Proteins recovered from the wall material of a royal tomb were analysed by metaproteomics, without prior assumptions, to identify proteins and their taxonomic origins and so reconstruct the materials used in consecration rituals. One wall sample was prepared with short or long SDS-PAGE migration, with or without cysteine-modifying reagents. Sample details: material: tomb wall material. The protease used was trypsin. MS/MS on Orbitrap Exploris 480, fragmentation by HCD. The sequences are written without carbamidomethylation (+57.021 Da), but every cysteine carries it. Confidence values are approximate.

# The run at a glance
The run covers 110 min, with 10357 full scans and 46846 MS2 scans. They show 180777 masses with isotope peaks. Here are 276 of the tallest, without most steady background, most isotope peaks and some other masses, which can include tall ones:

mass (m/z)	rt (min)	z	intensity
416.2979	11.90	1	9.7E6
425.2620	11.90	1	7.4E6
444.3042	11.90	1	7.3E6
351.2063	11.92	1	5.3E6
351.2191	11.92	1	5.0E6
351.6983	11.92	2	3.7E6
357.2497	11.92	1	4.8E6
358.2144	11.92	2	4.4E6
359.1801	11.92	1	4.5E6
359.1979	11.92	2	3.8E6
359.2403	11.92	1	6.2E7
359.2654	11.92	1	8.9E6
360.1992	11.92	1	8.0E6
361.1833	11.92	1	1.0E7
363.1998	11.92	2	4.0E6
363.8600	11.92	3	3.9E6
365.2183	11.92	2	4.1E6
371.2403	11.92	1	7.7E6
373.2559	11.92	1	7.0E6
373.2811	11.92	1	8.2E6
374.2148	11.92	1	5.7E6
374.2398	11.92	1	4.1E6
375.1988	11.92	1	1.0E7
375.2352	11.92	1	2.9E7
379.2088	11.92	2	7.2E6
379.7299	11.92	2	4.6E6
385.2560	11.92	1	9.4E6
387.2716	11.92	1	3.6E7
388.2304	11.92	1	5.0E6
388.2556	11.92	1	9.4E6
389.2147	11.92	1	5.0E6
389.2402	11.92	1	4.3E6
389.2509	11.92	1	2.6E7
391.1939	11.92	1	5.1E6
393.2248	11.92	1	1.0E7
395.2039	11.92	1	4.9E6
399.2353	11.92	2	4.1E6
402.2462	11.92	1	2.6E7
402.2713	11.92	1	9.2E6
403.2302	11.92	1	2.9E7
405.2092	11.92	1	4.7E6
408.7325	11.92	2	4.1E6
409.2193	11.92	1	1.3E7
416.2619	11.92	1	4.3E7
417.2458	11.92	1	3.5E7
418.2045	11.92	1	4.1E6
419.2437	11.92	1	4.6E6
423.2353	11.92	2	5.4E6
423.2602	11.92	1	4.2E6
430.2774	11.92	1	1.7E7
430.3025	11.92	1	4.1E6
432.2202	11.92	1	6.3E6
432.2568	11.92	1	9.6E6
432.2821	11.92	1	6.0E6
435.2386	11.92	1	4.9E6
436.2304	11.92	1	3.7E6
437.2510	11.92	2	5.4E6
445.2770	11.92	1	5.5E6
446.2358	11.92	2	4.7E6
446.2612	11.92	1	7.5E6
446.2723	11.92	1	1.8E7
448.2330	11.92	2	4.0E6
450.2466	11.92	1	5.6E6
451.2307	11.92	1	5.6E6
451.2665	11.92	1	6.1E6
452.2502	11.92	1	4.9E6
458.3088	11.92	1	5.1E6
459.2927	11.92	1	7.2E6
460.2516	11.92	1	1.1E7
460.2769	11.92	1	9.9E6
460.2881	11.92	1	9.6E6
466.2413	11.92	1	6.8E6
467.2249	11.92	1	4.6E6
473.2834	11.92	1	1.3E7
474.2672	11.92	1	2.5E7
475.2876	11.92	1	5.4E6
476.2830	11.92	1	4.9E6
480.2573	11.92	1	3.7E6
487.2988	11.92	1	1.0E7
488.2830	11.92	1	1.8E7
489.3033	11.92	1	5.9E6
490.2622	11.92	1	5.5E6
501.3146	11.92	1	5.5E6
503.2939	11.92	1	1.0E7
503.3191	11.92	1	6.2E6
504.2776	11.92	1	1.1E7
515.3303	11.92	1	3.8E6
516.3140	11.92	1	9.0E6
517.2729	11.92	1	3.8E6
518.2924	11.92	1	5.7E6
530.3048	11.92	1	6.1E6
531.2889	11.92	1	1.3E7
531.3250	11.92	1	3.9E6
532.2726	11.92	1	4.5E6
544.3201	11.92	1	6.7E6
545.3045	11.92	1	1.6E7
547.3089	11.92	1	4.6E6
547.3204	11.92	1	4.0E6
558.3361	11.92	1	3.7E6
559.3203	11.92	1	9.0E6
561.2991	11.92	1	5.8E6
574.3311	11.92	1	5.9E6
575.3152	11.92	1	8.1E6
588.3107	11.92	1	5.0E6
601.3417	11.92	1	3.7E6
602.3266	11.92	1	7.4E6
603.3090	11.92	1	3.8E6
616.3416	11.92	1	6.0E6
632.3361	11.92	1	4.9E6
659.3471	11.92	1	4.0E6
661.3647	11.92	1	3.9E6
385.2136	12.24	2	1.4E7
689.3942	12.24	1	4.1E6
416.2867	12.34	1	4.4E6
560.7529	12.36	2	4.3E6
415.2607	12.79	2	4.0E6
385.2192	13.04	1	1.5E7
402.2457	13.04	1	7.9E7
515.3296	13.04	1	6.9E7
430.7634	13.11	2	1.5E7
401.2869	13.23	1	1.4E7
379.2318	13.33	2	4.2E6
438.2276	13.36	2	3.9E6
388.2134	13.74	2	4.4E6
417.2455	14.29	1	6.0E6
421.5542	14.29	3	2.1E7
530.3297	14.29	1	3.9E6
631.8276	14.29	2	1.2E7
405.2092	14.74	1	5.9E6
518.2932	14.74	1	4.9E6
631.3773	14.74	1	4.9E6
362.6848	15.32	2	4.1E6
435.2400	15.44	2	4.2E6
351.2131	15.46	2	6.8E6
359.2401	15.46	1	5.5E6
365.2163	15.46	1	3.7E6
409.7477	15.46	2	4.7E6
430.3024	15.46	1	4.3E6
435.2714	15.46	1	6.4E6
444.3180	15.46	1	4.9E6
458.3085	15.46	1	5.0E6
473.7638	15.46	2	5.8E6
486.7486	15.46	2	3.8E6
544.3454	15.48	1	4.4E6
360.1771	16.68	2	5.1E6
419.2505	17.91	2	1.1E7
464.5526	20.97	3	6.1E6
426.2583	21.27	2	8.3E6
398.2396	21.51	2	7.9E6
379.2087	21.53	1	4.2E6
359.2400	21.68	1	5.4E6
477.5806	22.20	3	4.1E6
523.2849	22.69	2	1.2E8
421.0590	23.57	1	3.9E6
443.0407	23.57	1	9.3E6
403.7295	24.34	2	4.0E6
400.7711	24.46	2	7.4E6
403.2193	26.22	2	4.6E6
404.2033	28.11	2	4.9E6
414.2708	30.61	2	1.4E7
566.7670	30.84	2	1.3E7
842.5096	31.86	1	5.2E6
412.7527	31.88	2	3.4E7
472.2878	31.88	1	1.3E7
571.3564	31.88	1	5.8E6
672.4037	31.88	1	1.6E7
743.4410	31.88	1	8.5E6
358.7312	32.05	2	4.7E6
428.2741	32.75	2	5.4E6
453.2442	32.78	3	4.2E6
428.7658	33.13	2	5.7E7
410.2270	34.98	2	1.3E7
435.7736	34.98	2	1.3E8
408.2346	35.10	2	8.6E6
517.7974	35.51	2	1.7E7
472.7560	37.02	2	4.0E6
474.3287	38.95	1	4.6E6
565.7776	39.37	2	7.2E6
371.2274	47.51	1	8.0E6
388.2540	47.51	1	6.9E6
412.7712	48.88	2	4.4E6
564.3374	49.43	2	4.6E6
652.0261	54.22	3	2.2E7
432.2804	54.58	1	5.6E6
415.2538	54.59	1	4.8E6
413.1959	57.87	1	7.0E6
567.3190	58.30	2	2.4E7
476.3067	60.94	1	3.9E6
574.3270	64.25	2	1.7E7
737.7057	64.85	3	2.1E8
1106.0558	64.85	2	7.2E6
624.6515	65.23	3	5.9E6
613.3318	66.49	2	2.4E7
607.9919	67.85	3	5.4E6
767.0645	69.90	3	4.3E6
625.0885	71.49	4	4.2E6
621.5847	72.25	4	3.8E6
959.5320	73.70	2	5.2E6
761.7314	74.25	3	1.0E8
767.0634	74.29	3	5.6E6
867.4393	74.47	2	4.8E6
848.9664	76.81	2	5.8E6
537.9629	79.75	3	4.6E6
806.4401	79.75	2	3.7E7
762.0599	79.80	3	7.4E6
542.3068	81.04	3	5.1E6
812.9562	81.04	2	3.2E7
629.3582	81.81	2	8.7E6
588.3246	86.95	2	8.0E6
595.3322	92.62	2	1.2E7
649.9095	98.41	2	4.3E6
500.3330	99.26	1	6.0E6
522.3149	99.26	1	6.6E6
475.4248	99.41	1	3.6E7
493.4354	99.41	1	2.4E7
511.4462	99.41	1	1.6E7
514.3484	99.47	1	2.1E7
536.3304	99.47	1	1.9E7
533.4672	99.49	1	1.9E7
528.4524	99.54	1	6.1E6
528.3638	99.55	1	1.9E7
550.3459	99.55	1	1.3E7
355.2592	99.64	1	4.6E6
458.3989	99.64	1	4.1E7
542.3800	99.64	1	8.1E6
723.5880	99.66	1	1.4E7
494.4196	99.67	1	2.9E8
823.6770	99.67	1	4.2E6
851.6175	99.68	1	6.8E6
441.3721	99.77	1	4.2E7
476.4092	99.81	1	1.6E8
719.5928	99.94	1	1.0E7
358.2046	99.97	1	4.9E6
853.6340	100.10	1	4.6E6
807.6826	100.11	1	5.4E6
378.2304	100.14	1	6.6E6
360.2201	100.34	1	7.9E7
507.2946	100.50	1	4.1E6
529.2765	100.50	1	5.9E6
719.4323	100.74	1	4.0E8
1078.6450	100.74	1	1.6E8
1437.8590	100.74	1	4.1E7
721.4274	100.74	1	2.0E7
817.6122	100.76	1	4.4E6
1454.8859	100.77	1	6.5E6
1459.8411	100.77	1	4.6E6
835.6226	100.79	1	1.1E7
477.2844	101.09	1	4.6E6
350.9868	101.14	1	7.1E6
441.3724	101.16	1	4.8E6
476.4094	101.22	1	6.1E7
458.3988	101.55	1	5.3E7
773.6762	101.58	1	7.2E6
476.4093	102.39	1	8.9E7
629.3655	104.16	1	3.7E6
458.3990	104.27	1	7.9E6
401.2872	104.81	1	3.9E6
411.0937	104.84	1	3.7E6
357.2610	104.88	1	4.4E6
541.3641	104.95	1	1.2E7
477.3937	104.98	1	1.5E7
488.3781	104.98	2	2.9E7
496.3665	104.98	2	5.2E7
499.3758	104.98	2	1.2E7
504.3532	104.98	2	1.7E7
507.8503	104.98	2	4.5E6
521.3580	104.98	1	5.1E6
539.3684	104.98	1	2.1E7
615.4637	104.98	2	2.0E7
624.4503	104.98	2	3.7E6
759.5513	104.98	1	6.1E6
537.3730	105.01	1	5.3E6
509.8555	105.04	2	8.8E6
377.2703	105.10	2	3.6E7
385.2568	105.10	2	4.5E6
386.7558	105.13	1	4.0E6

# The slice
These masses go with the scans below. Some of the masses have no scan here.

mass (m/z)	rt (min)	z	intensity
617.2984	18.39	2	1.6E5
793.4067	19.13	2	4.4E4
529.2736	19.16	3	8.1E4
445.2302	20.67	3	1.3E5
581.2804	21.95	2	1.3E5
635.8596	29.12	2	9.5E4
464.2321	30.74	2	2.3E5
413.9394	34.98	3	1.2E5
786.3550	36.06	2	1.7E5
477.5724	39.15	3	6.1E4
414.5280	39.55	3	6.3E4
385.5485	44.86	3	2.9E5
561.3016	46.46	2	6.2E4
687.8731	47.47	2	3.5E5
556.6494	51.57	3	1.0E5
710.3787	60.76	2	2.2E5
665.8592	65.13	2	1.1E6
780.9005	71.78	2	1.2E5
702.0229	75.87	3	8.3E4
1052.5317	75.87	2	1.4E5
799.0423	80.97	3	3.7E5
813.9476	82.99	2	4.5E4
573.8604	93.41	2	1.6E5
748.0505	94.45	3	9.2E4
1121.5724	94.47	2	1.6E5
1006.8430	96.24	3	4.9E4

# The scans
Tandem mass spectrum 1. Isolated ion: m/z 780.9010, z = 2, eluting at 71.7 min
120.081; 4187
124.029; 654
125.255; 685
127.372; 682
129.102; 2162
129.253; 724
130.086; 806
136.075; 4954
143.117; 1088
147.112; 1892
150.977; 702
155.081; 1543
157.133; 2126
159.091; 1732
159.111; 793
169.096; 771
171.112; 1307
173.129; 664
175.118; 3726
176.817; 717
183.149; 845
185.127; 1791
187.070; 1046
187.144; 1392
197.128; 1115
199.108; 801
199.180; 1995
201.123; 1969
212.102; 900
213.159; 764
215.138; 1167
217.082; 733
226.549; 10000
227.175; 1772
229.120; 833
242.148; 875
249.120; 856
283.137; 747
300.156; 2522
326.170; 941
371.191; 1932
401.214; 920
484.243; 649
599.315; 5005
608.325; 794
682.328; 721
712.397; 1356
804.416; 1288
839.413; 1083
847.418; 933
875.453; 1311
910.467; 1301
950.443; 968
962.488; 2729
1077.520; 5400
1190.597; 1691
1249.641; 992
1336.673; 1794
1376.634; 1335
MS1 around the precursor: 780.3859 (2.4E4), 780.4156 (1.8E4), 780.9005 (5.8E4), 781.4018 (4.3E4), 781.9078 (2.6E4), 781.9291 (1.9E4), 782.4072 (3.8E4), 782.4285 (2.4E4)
Call: none found

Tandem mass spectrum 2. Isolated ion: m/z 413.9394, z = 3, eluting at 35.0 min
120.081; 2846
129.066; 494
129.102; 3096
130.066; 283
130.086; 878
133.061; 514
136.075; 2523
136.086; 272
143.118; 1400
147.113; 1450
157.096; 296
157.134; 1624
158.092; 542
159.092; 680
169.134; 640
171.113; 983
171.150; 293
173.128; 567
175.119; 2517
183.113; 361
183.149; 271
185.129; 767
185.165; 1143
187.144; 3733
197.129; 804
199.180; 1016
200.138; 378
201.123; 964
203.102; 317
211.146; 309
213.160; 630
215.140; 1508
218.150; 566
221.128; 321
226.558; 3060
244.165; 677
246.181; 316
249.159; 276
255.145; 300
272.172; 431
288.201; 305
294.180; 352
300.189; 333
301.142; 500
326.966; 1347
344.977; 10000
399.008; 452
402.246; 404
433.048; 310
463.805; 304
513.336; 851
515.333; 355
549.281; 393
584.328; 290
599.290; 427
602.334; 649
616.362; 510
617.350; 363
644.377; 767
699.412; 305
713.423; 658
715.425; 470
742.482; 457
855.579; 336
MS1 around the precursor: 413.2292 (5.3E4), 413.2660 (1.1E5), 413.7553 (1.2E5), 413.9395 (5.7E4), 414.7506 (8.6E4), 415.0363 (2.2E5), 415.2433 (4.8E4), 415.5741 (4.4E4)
Call: TIVALTKPVVAK
Posterior probability: 99%
Peaks accounted for:
| m/z | ion |
|---|---|
| 129.102 | y1-H2O+ |
| 130.086 | y1-NH3+ |
| 147.113 | y1+ |
| 187.144 | a2+ |
| 197.129 | b2-H2O+ |
| 200.138 | y2-H2O+ |
| 201.123 | y2-NH3+ |
| 215.140 | b2+ |
| 218.150 | y2+ |
| 300.189 | y3-NH3+ |
| 463.805 | y9++ |
| 513.336 | y5+ |
| 742.482 | y7+ |

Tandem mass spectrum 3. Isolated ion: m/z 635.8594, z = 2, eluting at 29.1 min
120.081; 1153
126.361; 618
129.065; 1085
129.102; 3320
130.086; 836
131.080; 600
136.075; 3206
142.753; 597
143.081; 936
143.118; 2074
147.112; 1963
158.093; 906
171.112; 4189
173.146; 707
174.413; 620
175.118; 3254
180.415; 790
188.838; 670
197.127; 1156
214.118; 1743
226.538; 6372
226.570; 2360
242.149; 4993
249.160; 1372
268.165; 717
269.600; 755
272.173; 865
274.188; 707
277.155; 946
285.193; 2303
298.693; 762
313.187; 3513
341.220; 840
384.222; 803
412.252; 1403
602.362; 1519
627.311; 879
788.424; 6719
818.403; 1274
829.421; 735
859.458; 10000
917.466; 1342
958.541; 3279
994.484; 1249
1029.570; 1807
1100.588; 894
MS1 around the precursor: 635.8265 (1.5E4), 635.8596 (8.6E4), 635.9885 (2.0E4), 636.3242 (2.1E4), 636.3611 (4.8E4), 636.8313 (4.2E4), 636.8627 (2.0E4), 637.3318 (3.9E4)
Call: VAAAVAGEGTAVVR
Posterior probability: 99%
Peaks accounted for:
| m/z | ion |
|---|---|
| 129.065 | int(AG) |
| 143.081 | int(AA) |
| 143.118 | a2+ |
| 158.093 | y1-NH3+ |
| 171.112 | b2+ |
| 175.118 | y1+ |
| 214.118 | int(AAA) |
| 242.149 | b3+ |
| 274.188 | y2+ |
| 285.193 | a4+ |
| 313.187 | b4+ |
| 412.252 | b5+ |
| 602.362 | y6+ |
| 788.424 | y8+ |
| 859.458 | y9+ |
| 958.541 | y10+ |
| 1029.570 | y11+ |
| 1100.588 | y12+ |

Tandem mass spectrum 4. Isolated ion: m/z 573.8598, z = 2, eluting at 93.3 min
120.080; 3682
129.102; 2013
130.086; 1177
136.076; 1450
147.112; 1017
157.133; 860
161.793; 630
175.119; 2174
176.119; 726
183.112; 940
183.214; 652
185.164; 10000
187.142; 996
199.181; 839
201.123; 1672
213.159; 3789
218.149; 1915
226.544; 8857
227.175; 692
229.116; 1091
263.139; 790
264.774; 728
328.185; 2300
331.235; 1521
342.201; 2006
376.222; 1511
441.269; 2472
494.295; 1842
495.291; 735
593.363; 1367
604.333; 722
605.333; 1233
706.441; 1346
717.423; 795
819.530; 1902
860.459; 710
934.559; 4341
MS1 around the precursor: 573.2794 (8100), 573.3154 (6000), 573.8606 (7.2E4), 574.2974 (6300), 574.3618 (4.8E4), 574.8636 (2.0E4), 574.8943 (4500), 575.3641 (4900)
Call: VLDLLVYIAK
Posterior probability: 99%
Peaks accounted for:
| m/z | ion |
|---|---|
| 129.102 | y1-H2O+ |
| 130.086 | y1-NH3+ |
| 136.076 | imm. Y |
| 147.112 | y1+ |
| 185.164 | a2+ |
| 199.181 | int(LL-CO) |
| 201.123 | y2-NH3+ |
| 213.159 | b2+ |
| 218.149 | y2+ |
| 227.175 | int(LL) |
| 229.116 | int(LD) |
| 263.139 | int(VY) |
| 328.185 | b3+ |
| 331.235 | y3+ |
| 342.201 | int(LDL) |
| 376.222 | int(LVY) |
| 441.269 | b4+ |
| 494.295 | y4+ |
| 593.363 | y5+ |
| 706.441 | y6+ |
| 819.530 | y7+ |
| 934.559 | y8+ |

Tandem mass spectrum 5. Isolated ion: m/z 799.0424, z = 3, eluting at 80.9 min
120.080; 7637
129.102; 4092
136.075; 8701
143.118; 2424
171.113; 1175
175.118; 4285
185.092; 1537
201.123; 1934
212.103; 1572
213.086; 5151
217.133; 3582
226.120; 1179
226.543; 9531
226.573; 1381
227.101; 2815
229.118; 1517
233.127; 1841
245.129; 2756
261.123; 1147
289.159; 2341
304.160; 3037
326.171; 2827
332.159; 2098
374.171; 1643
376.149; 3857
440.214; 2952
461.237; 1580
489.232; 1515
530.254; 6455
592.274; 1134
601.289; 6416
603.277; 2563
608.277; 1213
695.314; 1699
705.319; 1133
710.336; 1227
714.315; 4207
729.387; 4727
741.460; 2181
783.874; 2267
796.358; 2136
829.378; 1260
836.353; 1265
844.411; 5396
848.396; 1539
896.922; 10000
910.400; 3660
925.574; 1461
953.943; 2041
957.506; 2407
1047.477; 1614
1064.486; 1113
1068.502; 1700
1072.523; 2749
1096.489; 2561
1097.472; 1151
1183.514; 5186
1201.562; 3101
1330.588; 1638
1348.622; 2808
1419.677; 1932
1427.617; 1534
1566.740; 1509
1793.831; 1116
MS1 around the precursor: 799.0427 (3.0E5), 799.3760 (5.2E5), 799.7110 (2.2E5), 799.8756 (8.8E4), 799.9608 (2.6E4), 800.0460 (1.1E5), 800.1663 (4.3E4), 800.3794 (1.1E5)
Call: YPDLNPEFAFEDIDKAPEER
Posterior probability: 99%
Peaks accounted for:
| m/z | ion |
|---|---|
| 120.080 | imm. F |
| 136.075 | imm. Y |
| 175.118 | y1+ |
| 185.092 | int(PD-CO) |
| 201.123 | int(DL-CO) |
| 212.103 | int(NP) |
| 213.086 | int(PD) |
| 227.101 | int(PE) |
| 229.118 | int(DL) |
| 233.127 | a2+ |
| 261.123 | b2+ |
| 304.160 | y2+ |
| 326.171 | int(PDL) |
| 374.171 | int(PEF) |
| 376.149 | b3+ |
| 440.214 | int(PDLN) |
| 461.237 | a4+ |
| 489.232 | b4+ |
| 530.254 | y4+ |
| 592.274 | int(PEFAF) |
| 601.289 | y5+ |
| 603.277 | b5+ |
| 710.336 | y12++ |
| 729.387 | y6+ |
| 783.874 | y13++ |
| 829.378 | b7+ |
| 844.411 | y7+ |
| 848.396 | y14++ |
| 896.922 | y15++ |
| 953.943 | y16++ |
| 957.506 | y8+ |
| 1047.477 | b9+ |
| 1072.523 | y9+ |
| 1201.562 | y10+ |
| 1348.622 | y11+ |
| 1419.677 | y12+ |
| 1566.740 | y13+ |

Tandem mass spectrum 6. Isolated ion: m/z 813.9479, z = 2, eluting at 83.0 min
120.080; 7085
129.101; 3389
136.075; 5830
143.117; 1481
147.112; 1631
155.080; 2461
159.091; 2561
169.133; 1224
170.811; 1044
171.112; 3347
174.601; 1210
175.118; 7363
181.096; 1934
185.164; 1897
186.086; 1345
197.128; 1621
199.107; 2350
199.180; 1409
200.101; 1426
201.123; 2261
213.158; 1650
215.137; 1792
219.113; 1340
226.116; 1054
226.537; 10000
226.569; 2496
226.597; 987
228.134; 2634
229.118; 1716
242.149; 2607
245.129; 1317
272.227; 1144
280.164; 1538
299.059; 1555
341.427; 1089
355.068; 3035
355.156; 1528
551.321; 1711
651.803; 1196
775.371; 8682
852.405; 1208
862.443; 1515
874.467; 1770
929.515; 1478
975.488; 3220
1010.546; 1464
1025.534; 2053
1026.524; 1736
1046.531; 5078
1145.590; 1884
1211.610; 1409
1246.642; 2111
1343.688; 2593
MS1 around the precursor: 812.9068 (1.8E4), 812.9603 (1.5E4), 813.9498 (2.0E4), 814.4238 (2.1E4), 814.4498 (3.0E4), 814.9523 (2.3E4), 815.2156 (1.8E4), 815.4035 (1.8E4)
Call: LGIPTVATVPWTTDR
Posterior probability: 99%
Peaks accounted for:
| m/z | ion |
|---|---|
| 143.117 | a2+ |
| 159.091 | imm. W |
| 171.112 | b2+ |
| 175.118 | y1+ |
| 775.371 | y6+ |
| 975.488 | y8+ |
| 1046.531 | y9+ |
| 1145.590 | y10+ |
| 1246.642 | y11+ |
| 1343.688 | y12+ |

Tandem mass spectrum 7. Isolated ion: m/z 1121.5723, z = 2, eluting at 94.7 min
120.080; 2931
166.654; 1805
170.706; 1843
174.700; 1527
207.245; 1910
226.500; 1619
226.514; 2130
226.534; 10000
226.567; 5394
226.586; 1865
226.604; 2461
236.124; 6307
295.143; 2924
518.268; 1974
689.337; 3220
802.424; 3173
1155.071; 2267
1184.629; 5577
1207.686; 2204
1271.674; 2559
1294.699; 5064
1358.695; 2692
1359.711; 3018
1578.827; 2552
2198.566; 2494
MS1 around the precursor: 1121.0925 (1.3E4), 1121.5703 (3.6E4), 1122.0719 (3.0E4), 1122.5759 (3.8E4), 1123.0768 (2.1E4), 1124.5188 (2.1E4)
Call: FFASFGNLSSPTAILGNPM(ox)VR
Posterior probability: 90%
Peaks accounted for:
| m/z | ion |
|---|---|
| 120.080 | imm. F |
| 295.143 | b2+ |
| 518.268 | y4+ |
| 689.337 | y6+ |
| 802.424 | y7+ |
| 1184.629 | y11+ |
| 1271.674 | y12+ |
| 1294.699 | y13-CH4SO+ |
| 1358.695 | y13+ |

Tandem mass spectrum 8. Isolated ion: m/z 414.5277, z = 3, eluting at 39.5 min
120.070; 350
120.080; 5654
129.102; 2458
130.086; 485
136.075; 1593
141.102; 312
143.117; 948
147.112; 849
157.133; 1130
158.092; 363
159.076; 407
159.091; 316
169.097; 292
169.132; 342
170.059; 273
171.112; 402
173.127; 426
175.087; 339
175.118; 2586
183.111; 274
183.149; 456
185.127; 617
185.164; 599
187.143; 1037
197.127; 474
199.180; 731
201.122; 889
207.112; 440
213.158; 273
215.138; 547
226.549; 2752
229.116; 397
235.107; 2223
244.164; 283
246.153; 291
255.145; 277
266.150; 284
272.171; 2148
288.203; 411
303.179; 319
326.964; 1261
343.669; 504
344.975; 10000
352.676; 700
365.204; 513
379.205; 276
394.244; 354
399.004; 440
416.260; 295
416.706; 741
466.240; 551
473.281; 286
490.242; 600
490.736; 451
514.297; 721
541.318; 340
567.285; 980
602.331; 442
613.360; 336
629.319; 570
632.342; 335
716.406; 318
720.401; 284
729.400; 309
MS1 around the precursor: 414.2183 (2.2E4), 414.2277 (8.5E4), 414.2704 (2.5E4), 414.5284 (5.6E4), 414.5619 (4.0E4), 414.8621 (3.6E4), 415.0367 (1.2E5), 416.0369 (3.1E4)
Call: DFFGAHTYQR
Posterior probability: 99%
Peaks accounted for:
| m/z | ion |
|---|---|
| 120.080 | imm. F |
| 136.075 | imm. Y |
| 158.092 | y1-NH3+ |
| 175.118 | y1+ |
| 235.107 | a2+ |
| 303.179 | y2+ |
| 343.669 | y5-H2O++ |
| 352.676 | y5++ |
| 416.706 | y7++ |
| 466.240 | y3+ |
| 490.242 | y8++ |
| 567.285 | y4+ |

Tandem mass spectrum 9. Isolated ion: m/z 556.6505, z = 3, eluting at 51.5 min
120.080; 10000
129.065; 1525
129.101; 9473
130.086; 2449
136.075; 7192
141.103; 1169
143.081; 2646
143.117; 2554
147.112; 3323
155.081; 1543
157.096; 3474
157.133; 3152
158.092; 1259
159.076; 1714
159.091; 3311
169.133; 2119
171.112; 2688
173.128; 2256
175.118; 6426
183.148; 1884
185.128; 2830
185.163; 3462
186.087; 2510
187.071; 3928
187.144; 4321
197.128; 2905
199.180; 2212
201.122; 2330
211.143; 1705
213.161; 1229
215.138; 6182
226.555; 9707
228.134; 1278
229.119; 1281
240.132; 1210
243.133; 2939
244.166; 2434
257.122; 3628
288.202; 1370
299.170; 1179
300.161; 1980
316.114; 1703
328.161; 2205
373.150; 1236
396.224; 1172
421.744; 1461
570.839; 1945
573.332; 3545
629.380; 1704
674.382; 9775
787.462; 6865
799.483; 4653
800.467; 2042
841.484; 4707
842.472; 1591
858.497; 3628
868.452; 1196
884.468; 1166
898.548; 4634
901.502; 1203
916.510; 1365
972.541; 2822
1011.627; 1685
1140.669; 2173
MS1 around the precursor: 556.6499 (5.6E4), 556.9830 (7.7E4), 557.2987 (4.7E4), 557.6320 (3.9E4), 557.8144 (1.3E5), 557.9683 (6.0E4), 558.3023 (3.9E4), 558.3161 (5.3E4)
Call: VGEEIEIVGLRPTQK
Posterior probability: 99%
Peaks accounted for:
| m/z | ion |
|---|---|
| 129.101 | a2+ |
| 130.086 | y1-NH3+ |
| 147.112 | y1+ |
| 157.096 | b2+ |
| 228.134 | y4-H2O++ |
| 570.839 | y10++ |
| 799.483 | y7+ |
| 898.548 | y8+ |
| 1011.627 | y9+ |
| 1140.669 | y10+ |

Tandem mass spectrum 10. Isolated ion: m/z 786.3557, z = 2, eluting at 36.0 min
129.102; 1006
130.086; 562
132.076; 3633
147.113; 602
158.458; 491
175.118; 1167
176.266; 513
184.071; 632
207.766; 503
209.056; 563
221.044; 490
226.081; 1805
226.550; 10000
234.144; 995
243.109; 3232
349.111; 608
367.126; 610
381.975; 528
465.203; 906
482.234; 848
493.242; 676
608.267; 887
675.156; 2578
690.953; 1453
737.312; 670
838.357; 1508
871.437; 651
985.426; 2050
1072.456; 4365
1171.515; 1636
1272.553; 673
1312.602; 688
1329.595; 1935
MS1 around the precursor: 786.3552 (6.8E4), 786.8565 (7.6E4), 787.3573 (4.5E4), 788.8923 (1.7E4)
Call: NQGTVSFTEDQMSK
Posterior probability: 99%
Peaks accounted for:
| m/z | ion |
|---|---|
| 129.102 | y1-H2O+ |
| 130.086 | y1-NH3+ |
| 147.113 | y1+ |
| 226.081 | b2-NH3+ |
| 234.144 | y2+ |
| 243.109 | b2+ |
| 482.234 | b5-H2O+ |
| 493.242 | y4+ |
| 608.267 | y5+ |
| 737.312 | y6+ |
| 838.357 | y7+ |
| 985.426 | y8+ |
| 1072.456 | y9+ |
| 1171.515 | y10+ |
| 1329.595 | y12+ |

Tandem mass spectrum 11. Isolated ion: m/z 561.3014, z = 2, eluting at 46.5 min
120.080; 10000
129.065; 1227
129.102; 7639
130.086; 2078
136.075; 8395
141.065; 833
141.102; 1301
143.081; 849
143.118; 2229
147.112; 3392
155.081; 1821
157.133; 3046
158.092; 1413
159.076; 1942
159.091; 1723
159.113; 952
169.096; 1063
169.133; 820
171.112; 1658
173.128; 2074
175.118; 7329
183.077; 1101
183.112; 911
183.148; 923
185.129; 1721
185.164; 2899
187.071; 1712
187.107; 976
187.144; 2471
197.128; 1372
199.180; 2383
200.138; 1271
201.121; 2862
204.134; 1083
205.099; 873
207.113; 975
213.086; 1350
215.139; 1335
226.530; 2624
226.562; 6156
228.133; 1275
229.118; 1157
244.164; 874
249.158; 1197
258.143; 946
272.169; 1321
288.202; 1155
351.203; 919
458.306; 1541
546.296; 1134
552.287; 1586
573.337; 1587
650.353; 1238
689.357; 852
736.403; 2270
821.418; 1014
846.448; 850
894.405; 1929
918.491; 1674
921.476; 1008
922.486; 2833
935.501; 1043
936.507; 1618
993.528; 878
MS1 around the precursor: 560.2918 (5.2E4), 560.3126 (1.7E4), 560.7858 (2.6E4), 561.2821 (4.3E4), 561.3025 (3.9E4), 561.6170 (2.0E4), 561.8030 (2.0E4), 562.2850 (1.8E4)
Call: QASVYDVALR
Posterior probability: 99%
Peaks accounted for:
| m/z | ion |
|---|---|
| 136.075 | imm. Y |
| 158.092 | y1-NH3+ |
| 175.118 | y1+ |
| 183.077 | b2-NH3+ |
| 258.143 | int(ASV) |
| 288.202 | y2+ |
| 458.306 | y4+ |
| 552.287 | p-H2O++ |
| 573.337 | y5+ |
| 736.403 | y6+ |
| 922.486 | y8+ |
| 993.528 | y9+ |

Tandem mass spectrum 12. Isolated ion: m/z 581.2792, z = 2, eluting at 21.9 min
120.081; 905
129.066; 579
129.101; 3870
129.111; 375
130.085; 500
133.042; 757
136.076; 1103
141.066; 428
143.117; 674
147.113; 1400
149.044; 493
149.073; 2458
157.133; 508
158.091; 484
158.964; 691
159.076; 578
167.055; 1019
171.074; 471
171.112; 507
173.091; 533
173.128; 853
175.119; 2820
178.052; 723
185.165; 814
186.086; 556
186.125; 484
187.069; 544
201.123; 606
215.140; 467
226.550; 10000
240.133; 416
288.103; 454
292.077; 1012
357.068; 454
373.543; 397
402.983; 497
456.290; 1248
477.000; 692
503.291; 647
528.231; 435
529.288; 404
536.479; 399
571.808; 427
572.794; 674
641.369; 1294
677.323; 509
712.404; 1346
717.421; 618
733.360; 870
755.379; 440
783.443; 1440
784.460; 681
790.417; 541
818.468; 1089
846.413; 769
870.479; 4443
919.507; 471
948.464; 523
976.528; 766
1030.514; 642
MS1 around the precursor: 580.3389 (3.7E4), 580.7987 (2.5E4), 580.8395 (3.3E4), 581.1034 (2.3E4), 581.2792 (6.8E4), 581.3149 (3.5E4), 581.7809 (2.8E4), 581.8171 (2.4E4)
Call: MCSAANAPLAR
Posterior probability: 99%
Peaks accounted for:
| m/z | ion |
|---|---|
| 129.111 | imm. R |
| 133.042 | imm. C(cam) |
| 158.091 | y1-NH3+ |
| 175.119 | y1+ |
| 292.077 | b2+ |
| 456.290 | y4+ |
| 641.369 | y6+ |
| 712.404 | y7+ |
| 783.443 | y8+ |
| 870.479 | y9+ |
| 1030.514 | y10+ |

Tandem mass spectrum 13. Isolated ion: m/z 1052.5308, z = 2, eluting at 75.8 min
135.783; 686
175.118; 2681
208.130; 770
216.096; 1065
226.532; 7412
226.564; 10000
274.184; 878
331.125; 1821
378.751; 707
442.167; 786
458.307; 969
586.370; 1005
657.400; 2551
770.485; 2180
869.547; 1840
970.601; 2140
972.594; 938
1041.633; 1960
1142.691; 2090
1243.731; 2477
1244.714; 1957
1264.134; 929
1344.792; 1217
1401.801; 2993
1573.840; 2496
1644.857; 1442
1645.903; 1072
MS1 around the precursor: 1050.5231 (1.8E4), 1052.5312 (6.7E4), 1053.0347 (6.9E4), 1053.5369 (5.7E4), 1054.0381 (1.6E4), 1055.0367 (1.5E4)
Call: TNDEAGDGTTTATVLAQAIVR
Posterior probability: 99%
Peaks accounted for:
| m/z | ion |
|---|---|
| 175.118 | y1+ |
| 216.096 | b2+ |
| 274.184 | y2+ |
| 331.125 | b3+ |
| 458.307 | y4+ |
| 586.370 | y5+ |
| 657.400 | y6+ |
| 770.485 | y7+ |
| 869.547 | y8+ |
| 970.601 | y9+ |
| 1041.633 | y10+ |
| 1142.691 | y11+ |
| 1243.731 | y12+ |
| 1344.792 | y13+ |
| 1401.801 | y14+ |
| 1573.840 | y16+ |

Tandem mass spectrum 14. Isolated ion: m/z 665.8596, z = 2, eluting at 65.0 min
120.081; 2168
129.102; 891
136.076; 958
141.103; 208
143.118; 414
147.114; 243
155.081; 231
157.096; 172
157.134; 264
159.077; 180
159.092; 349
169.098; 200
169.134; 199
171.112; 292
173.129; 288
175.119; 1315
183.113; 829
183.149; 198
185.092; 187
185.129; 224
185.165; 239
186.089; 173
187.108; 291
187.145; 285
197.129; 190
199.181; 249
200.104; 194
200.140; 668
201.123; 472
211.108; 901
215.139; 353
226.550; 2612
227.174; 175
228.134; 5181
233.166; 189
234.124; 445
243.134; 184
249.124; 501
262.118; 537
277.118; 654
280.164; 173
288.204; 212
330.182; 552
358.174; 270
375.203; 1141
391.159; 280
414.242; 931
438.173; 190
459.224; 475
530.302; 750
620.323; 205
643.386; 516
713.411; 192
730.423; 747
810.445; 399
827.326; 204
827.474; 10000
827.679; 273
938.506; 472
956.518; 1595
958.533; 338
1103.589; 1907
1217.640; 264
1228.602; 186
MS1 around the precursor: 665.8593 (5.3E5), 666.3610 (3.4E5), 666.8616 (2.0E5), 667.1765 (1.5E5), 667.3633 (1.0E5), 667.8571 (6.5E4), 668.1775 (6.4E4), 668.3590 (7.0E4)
Call: LNFEPSLGNAIR
Posterior probability: 99%
Peaks accounted for:
| m/z | ion |
|---|---|
| 120.081 | imm. F |
| 143.118 | int(LG-CO) |
| 157.096 | int(PS-CO) |
| 157.134 | int(AI-CO) |
| 171.112 | int(LG) |
| 173.129 | int(SL-CO) |
| 175.119 | y1+ |
| 183.113 | int(SL-H2O) |
| 185.092 | int(PS) |
| 185.129 | int(AI) |
| 186.089 | int(NA) |
| 200.140 | a2+ |
| 201.123 | int(SL) |
| 211.108 | b2-NH3+ |
| 228.134 | b2+ |
| 234.124 | int(NF-CO) |
| 249.124 | int(FE-CO) |
| 262.118 | int(NF) |
| 277.118 | int(FE) |
| 288.204 | y2+ |
| 358.174 | b3-NH3+ |
| 375.203 | b3+ |
| 391.159 | int(NFE) |
| 414.242 | y8++ |
| 530.302 | y5+ |
| 643.386 | y6+ |
| 730.423 | y7+ |
| 810.445 | y8-NH3+ |
| 827.474 | y8+ |
| 938.506 | y9-H2O+ |
| 956.518 | y9+ |
| 1103.589 | y10+ |
| 1217.640 | y11+ |

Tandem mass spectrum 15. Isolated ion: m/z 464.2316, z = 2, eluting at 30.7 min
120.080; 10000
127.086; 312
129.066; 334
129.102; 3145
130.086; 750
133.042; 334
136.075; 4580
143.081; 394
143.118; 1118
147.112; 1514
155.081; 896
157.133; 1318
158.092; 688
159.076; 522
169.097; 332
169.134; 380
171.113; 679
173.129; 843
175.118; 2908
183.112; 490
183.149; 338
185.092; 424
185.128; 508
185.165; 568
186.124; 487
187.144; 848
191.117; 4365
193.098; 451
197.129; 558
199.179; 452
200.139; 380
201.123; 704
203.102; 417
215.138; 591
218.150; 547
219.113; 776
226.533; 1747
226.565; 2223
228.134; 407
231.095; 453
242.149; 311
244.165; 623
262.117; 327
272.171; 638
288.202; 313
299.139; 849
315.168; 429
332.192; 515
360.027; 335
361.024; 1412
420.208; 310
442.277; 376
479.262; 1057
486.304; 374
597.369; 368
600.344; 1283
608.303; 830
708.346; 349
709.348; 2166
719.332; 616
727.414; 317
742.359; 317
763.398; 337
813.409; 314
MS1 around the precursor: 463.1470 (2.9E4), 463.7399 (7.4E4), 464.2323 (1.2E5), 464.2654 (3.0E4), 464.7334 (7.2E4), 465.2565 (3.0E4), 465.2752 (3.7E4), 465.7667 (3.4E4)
Call: AFTEFNAK
Posterior probability: 99%
Peaks accounted for:
| m/z | ion |
|---|---|
| 120.080 | imm. F |
| 129.102 | y1-H2O+ |
| 130.086 | y1-NH3+ |
| 147.112 | y1+ |
| 191.117 | a2+ |
| 200.139 | y2-H2O+ |
| 201.123 | y2-NH3+ |
| 218.150 | y2+ |
| 219.113 | b2+ |
| 315.168 | y3-NH3+ |
| 332.192 | y3+ |
| 479.262 | y4+ |
| 608.303 | y5+ |
| 709.348 | y6+ |

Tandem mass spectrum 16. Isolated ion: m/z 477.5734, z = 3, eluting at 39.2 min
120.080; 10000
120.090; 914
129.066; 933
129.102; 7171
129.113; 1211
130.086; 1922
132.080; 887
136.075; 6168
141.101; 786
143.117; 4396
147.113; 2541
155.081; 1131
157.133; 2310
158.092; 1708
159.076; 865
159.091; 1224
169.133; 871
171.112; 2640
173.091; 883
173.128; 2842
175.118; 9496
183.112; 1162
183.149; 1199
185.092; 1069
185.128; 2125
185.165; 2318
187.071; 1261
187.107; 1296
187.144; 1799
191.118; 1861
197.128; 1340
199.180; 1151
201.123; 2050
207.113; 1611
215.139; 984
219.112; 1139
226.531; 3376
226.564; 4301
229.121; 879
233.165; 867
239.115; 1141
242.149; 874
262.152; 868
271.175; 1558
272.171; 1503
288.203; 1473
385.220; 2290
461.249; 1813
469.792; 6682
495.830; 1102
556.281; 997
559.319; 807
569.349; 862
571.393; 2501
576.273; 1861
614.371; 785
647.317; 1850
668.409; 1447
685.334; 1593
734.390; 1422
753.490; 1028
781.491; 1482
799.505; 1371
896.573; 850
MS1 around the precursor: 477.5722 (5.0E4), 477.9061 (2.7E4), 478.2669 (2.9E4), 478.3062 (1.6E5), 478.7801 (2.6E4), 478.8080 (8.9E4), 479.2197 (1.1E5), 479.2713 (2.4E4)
Call: HTIFGEVADQASR
Posterior probability: 99%
Peaks accounted for:
| m/z | ion |
|---|---|
| 120.080 | imm. F |
| 129.113 | imm. R |
| 158.092 | y1-NH3+ |
| 175.118 | y1+ |
| 239.115 | b2+ |
| 262.152 | y2+ |
| 461.249 | y4+ |
| 556.281 | b5+ |
| 576.273 | y5+ |
| 647.317 | y6+ |
| 685.334 | b6+ |

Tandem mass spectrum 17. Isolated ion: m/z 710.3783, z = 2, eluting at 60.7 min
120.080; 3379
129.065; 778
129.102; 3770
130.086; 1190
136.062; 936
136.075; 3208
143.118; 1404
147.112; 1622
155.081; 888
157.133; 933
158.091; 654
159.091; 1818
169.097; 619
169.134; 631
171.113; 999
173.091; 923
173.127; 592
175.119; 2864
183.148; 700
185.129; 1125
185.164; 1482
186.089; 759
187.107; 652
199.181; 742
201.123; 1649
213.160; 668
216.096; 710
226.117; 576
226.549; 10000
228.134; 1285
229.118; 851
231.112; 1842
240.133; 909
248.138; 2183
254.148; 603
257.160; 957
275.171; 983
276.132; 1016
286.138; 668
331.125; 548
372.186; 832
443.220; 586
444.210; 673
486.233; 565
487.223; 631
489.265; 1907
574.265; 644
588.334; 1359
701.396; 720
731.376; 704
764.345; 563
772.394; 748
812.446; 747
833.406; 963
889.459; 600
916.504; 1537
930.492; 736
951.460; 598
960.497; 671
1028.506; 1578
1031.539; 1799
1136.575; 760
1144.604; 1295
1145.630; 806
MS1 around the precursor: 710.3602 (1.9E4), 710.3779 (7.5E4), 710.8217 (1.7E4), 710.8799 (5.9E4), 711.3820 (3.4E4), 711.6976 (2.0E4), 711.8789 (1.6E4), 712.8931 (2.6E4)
Call: QFLDSQIVDVQK
Posterior probability: 99%
Peaks accounted for:
| m/z | ion |
|---|---|
| 120.080 | imm. F |
| 129.102 | y1-H2O+ |
| 130.086 | y1-NH3+ |
| 147.112 | y1+ |
| 248.138 | a2+ |
| 257.160 | y2-H2O+ |
| 275.171 | y2+ |
| 276.132 | b2+ |
| 331.125 | int(DSQ) |
| 372.186 | b3-NH3+ |
| 444.210 | int(LDSQ) |
| 486.233 | b4-H2O+ |
| 487.223 | b4-NH3+ |
| 489.265 | y4+ |
| 588.334 | y5+ |
| 812.446 | y7-NH3+ |
| 916.504 | y8+ |
| 1028.506 | b9-H2O+ |
| 1031.539 | y9+ |
| 1144.604 | y10+ |

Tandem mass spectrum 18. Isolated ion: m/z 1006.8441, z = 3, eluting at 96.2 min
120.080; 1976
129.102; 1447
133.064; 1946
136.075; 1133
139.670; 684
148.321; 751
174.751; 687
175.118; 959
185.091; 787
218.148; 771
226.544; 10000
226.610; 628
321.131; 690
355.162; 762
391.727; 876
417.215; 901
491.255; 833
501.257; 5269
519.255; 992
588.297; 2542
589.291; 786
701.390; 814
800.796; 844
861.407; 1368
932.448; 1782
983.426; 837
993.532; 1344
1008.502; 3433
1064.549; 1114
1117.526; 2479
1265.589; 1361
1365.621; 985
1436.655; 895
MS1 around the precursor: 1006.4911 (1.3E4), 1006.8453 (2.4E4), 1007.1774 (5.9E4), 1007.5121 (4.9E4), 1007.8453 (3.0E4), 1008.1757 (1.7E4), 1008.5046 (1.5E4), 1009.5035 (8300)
Call: GSFAGVPIAGILGDQQAATFGQACLSPGEAK
Posterior probability: 90%
Peaks accounted for:
| m/z | ion |
|---|---|
| 120.080 | imm. F |
| 129.102 | y1-H2O+ |
| 218.148 | y2+ |
| 355.162 | int(PGEA) |
| 501.257 | y5+ |
| 519.255 | b6+ |
| 588.297 | y6+ |
| 701.390 | y7+ |
| 861.407 | y8+ |
| 932.448 | y9+ |
| 1117.526 | y11+ |
| 1365.621 | y13+ |

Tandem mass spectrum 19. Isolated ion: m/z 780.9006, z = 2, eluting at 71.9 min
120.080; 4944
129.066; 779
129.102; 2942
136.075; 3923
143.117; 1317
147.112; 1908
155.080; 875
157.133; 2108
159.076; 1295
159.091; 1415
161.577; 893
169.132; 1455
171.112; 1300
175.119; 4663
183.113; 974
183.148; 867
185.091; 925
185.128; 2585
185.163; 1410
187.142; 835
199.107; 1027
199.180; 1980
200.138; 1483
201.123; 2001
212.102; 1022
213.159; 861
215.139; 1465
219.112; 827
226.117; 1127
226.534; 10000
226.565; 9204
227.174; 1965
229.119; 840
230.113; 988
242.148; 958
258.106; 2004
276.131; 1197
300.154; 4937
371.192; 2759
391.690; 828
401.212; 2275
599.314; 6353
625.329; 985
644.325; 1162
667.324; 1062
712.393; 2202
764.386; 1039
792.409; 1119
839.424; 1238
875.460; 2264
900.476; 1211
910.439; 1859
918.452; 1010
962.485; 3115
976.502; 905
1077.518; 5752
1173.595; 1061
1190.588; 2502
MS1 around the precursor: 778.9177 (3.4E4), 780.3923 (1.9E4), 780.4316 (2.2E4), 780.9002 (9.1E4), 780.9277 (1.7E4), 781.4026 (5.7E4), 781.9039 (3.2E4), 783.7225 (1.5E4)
Call: no reliable match

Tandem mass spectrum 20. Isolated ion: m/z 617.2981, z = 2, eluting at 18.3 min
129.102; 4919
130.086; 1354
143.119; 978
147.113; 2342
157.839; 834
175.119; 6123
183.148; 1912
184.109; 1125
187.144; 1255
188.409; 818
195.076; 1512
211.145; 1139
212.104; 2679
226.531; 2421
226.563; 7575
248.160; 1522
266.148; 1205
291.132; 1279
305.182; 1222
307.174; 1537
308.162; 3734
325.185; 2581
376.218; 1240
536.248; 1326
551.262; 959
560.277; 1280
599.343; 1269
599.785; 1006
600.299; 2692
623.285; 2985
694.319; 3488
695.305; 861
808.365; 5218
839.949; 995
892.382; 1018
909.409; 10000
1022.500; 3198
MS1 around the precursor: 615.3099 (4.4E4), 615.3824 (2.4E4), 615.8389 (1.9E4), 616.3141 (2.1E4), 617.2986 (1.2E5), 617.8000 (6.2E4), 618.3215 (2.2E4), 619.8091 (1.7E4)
Call: NPLTNASCAGTK
Posterior probability: 99%
Peaks accounted for:
| m/z | ion |
|---|---|
| 129.102 | y1-H2O+ |
| 130.086 | y1-NH3+ |
| 147.113 | y1+ |
| 183.148 | int(PL-CO) |
| 184.109 | a2+ |
| 195.076 | b2-NH3+ |
| 211.145 | int(PL) |
| 212.104 | b2+ |
| 248.160 | y2+ |
| 305.182 | y3+ |
| 307.174 | b3-H2O+ |
| 308.162 | b3-NH3+ |
| 325.185 | b3+ |
| 376.218 | y4+ |
| 536.248 | y5+ |
| 551.262 | y11-H2O++ |
| 560.277 | y11++ |
| 623.285 | y6+ |
| 694.319 | y7+ |
| 808.365 | y8+ |
| 892.382 | y9-NH3+ |
| 909.409 | y9+ |
| 1022.500 | y10+ |

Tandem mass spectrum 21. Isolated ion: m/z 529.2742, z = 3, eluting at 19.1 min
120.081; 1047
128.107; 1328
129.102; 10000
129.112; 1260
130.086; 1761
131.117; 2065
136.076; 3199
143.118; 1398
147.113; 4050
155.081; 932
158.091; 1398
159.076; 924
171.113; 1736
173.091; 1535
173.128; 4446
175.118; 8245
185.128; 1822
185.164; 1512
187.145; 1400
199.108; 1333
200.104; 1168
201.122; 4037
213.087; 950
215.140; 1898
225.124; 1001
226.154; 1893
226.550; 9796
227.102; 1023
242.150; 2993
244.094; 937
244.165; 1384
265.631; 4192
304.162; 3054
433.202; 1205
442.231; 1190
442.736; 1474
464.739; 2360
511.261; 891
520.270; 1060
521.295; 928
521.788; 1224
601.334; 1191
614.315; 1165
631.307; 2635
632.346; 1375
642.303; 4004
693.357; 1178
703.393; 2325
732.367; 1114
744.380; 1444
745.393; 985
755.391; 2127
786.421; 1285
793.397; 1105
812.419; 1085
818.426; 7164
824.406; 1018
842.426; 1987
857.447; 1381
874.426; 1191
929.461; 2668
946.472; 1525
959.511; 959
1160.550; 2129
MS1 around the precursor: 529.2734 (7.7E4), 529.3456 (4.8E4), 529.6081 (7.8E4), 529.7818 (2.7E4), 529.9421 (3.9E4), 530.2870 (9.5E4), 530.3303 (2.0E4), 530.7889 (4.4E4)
Call: VTPKGETELTPEER
Posterior probability: 99%
Peaks accounted for:
| m/z | ion |
|---|---|
| 129.112 | imm. R |
| 158.091 | y1-NH3+ |
| 173.128 | a2+ |
| 175.118 | y1+ |
| 201.122 | b2+ |
| 242.150 | b5++ |
| 265.631 | y4++ |
| 304.162 | y2+ |
| 433.202 | y3+ |
| 520.270 | b10-NH3++ |
| 631.307 | y5+ |
| 693.357 | y12++ |
| 744.380 | y6+ |
| 824.406 | b8-H2O+ |
| 842.426 | b8+ |
| 1160.550 | y10+ |

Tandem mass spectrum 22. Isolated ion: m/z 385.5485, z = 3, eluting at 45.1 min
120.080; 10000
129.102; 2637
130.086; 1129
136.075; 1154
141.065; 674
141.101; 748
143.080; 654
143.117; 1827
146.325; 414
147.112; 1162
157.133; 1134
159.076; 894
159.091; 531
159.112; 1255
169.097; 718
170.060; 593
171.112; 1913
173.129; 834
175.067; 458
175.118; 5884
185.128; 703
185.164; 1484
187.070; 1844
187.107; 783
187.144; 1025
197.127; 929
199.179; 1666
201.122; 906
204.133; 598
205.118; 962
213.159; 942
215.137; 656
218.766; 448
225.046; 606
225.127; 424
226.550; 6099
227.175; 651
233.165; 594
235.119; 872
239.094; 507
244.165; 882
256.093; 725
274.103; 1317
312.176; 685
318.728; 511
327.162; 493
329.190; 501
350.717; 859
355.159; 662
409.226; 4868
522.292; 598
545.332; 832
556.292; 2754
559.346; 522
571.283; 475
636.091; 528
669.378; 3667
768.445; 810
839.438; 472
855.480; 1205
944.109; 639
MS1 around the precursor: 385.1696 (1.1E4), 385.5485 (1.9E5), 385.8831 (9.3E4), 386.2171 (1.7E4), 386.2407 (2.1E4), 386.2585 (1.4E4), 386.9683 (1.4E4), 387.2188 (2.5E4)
Call: LGESVLFPHR
Posterior probability: 99%
Peaks accounted for:
| m/z | ion |
|---|---|
| 120.080 | imm. F |
| 143.117 | a2+ |
| 159.076 | int(GE-CO) |
| 159.112 | int(SV-CO) |
| 169.097 | int(SV-H2O) |
| 171.112 | b2+ |
| 175.118 | y1+ |
| 185.164 | int(VL-CO) |
| 187.070 | int(GE) |
| 187.107 | int(SV) |
| 205.118 | y3++ |
| 213.159 | int(VL) |
| 235.119 | int(PH) |
| 256.093 | int(GES-H2O) |
| 274.103 | int(GES) |
| 312.176 | y2+ |
| 409.226 | y3+ |
| 556.292 | y4+ |
| 669.378 | y5+ |
| 768.445 | y6+ |
| 855.480 | y7+ |

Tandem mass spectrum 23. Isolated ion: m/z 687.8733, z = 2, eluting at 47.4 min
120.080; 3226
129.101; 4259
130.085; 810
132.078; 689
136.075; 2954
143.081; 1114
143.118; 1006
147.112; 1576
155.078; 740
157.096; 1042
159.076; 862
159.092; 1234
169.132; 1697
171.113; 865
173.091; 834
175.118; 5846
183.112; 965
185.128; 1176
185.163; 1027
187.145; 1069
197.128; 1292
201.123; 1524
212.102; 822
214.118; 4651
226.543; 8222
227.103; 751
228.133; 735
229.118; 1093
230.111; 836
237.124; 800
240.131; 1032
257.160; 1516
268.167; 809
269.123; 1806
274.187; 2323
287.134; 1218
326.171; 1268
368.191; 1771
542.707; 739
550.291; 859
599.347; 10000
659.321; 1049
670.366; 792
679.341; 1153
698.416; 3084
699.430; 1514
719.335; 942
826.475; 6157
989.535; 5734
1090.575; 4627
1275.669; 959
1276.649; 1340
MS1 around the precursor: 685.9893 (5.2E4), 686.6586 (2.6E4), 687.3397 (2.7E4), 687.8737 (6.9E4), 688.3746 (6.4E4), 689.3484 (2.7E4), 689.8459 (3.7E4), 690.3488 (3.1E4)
Call: VGGATYQVPVEVR
Posterior probability: 99%
Peaks accounted for:
| m/z | ion |
|---|---|
| 129.101 | a2+ |
| 136.075 | imm. Y |
| 157.096 | b2+ |
| 169.132 | int(VP-CO) |
| 173.091 | int(AT) |
| 175.118 | y1+ |
| 197.128 | int(VP) |
| 201.123 | int(VE-CO) |
| 212.102 | int(GAT-H2O) |
| 214.118 | b3+ |
| 228.133 | int(QV) |
| 229.118 | int(VE) |
| 230.111 | int(GAT) |
| 257.160 | y2-NH3+ |
| 274.187 | y2+ |
| 287.134 | int(GGAT) |
| 326.171 | int(PVE) |
| 368.191 | b5-H2O+ |
| 599.347 | y5+ |
| 698.416 | y6+ |
| 826.475 | y7+ |
| 989.535 | y8+ |
| 1090.575 | y9+ |
| 1275.669 | y12+ |

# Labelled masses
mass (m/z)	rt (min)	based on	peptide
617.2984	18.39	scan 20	NPLTNASCAGTK
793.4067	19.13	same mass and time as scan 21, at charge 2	VTPKGETELTPEER
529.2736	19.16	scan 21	VTPKGETELTPEER
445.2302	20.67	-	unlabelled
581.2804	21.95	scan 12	MCSAANAPLAR
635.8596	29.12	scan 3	VAAAVAGEGTAVVR
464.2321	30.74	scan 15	AFTEFNAK
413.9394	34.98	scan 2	TIVALTKPVVAK
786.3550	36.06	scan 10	NQGTVSFTEDQMSK
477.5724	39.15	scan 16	HTIFGEVADQASR
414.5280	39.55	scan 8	DFFGAHTYQR
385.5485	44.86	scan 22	LGESVLFPHR
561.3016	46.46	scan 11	QASVYDVALR
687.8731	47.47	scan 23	VGGATYQVPVEVR
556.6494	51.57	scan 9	VGEEIEIVGLRPTQK
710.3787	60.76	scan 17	QFLDSQIVDVQK
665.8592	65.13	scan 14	LNFEPSLGNAIR
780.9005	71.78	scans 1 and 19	unlabelled
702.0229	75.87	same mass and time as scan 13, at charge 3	TNDEAGDGTTTATVLAQAIVR
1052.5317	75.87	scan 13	TNDEAGDGTTTATVLAQAIVR
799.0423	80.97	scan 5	YPDLNPEFAFEDIDKAPEER
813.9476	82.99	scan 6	LGIPTVATVPWTTDR
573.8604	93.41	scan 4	VLDLLVYIAK
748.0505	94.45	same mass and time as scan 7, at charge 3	FFASFGNLSSPTAILGNPM(ox)VR
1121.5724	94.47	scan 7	FFASFGNLSSPTAILGNPM(ox)VR
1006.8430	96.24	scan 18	GSFAGVPIAGILGDQQAATFGQACLSPGEAK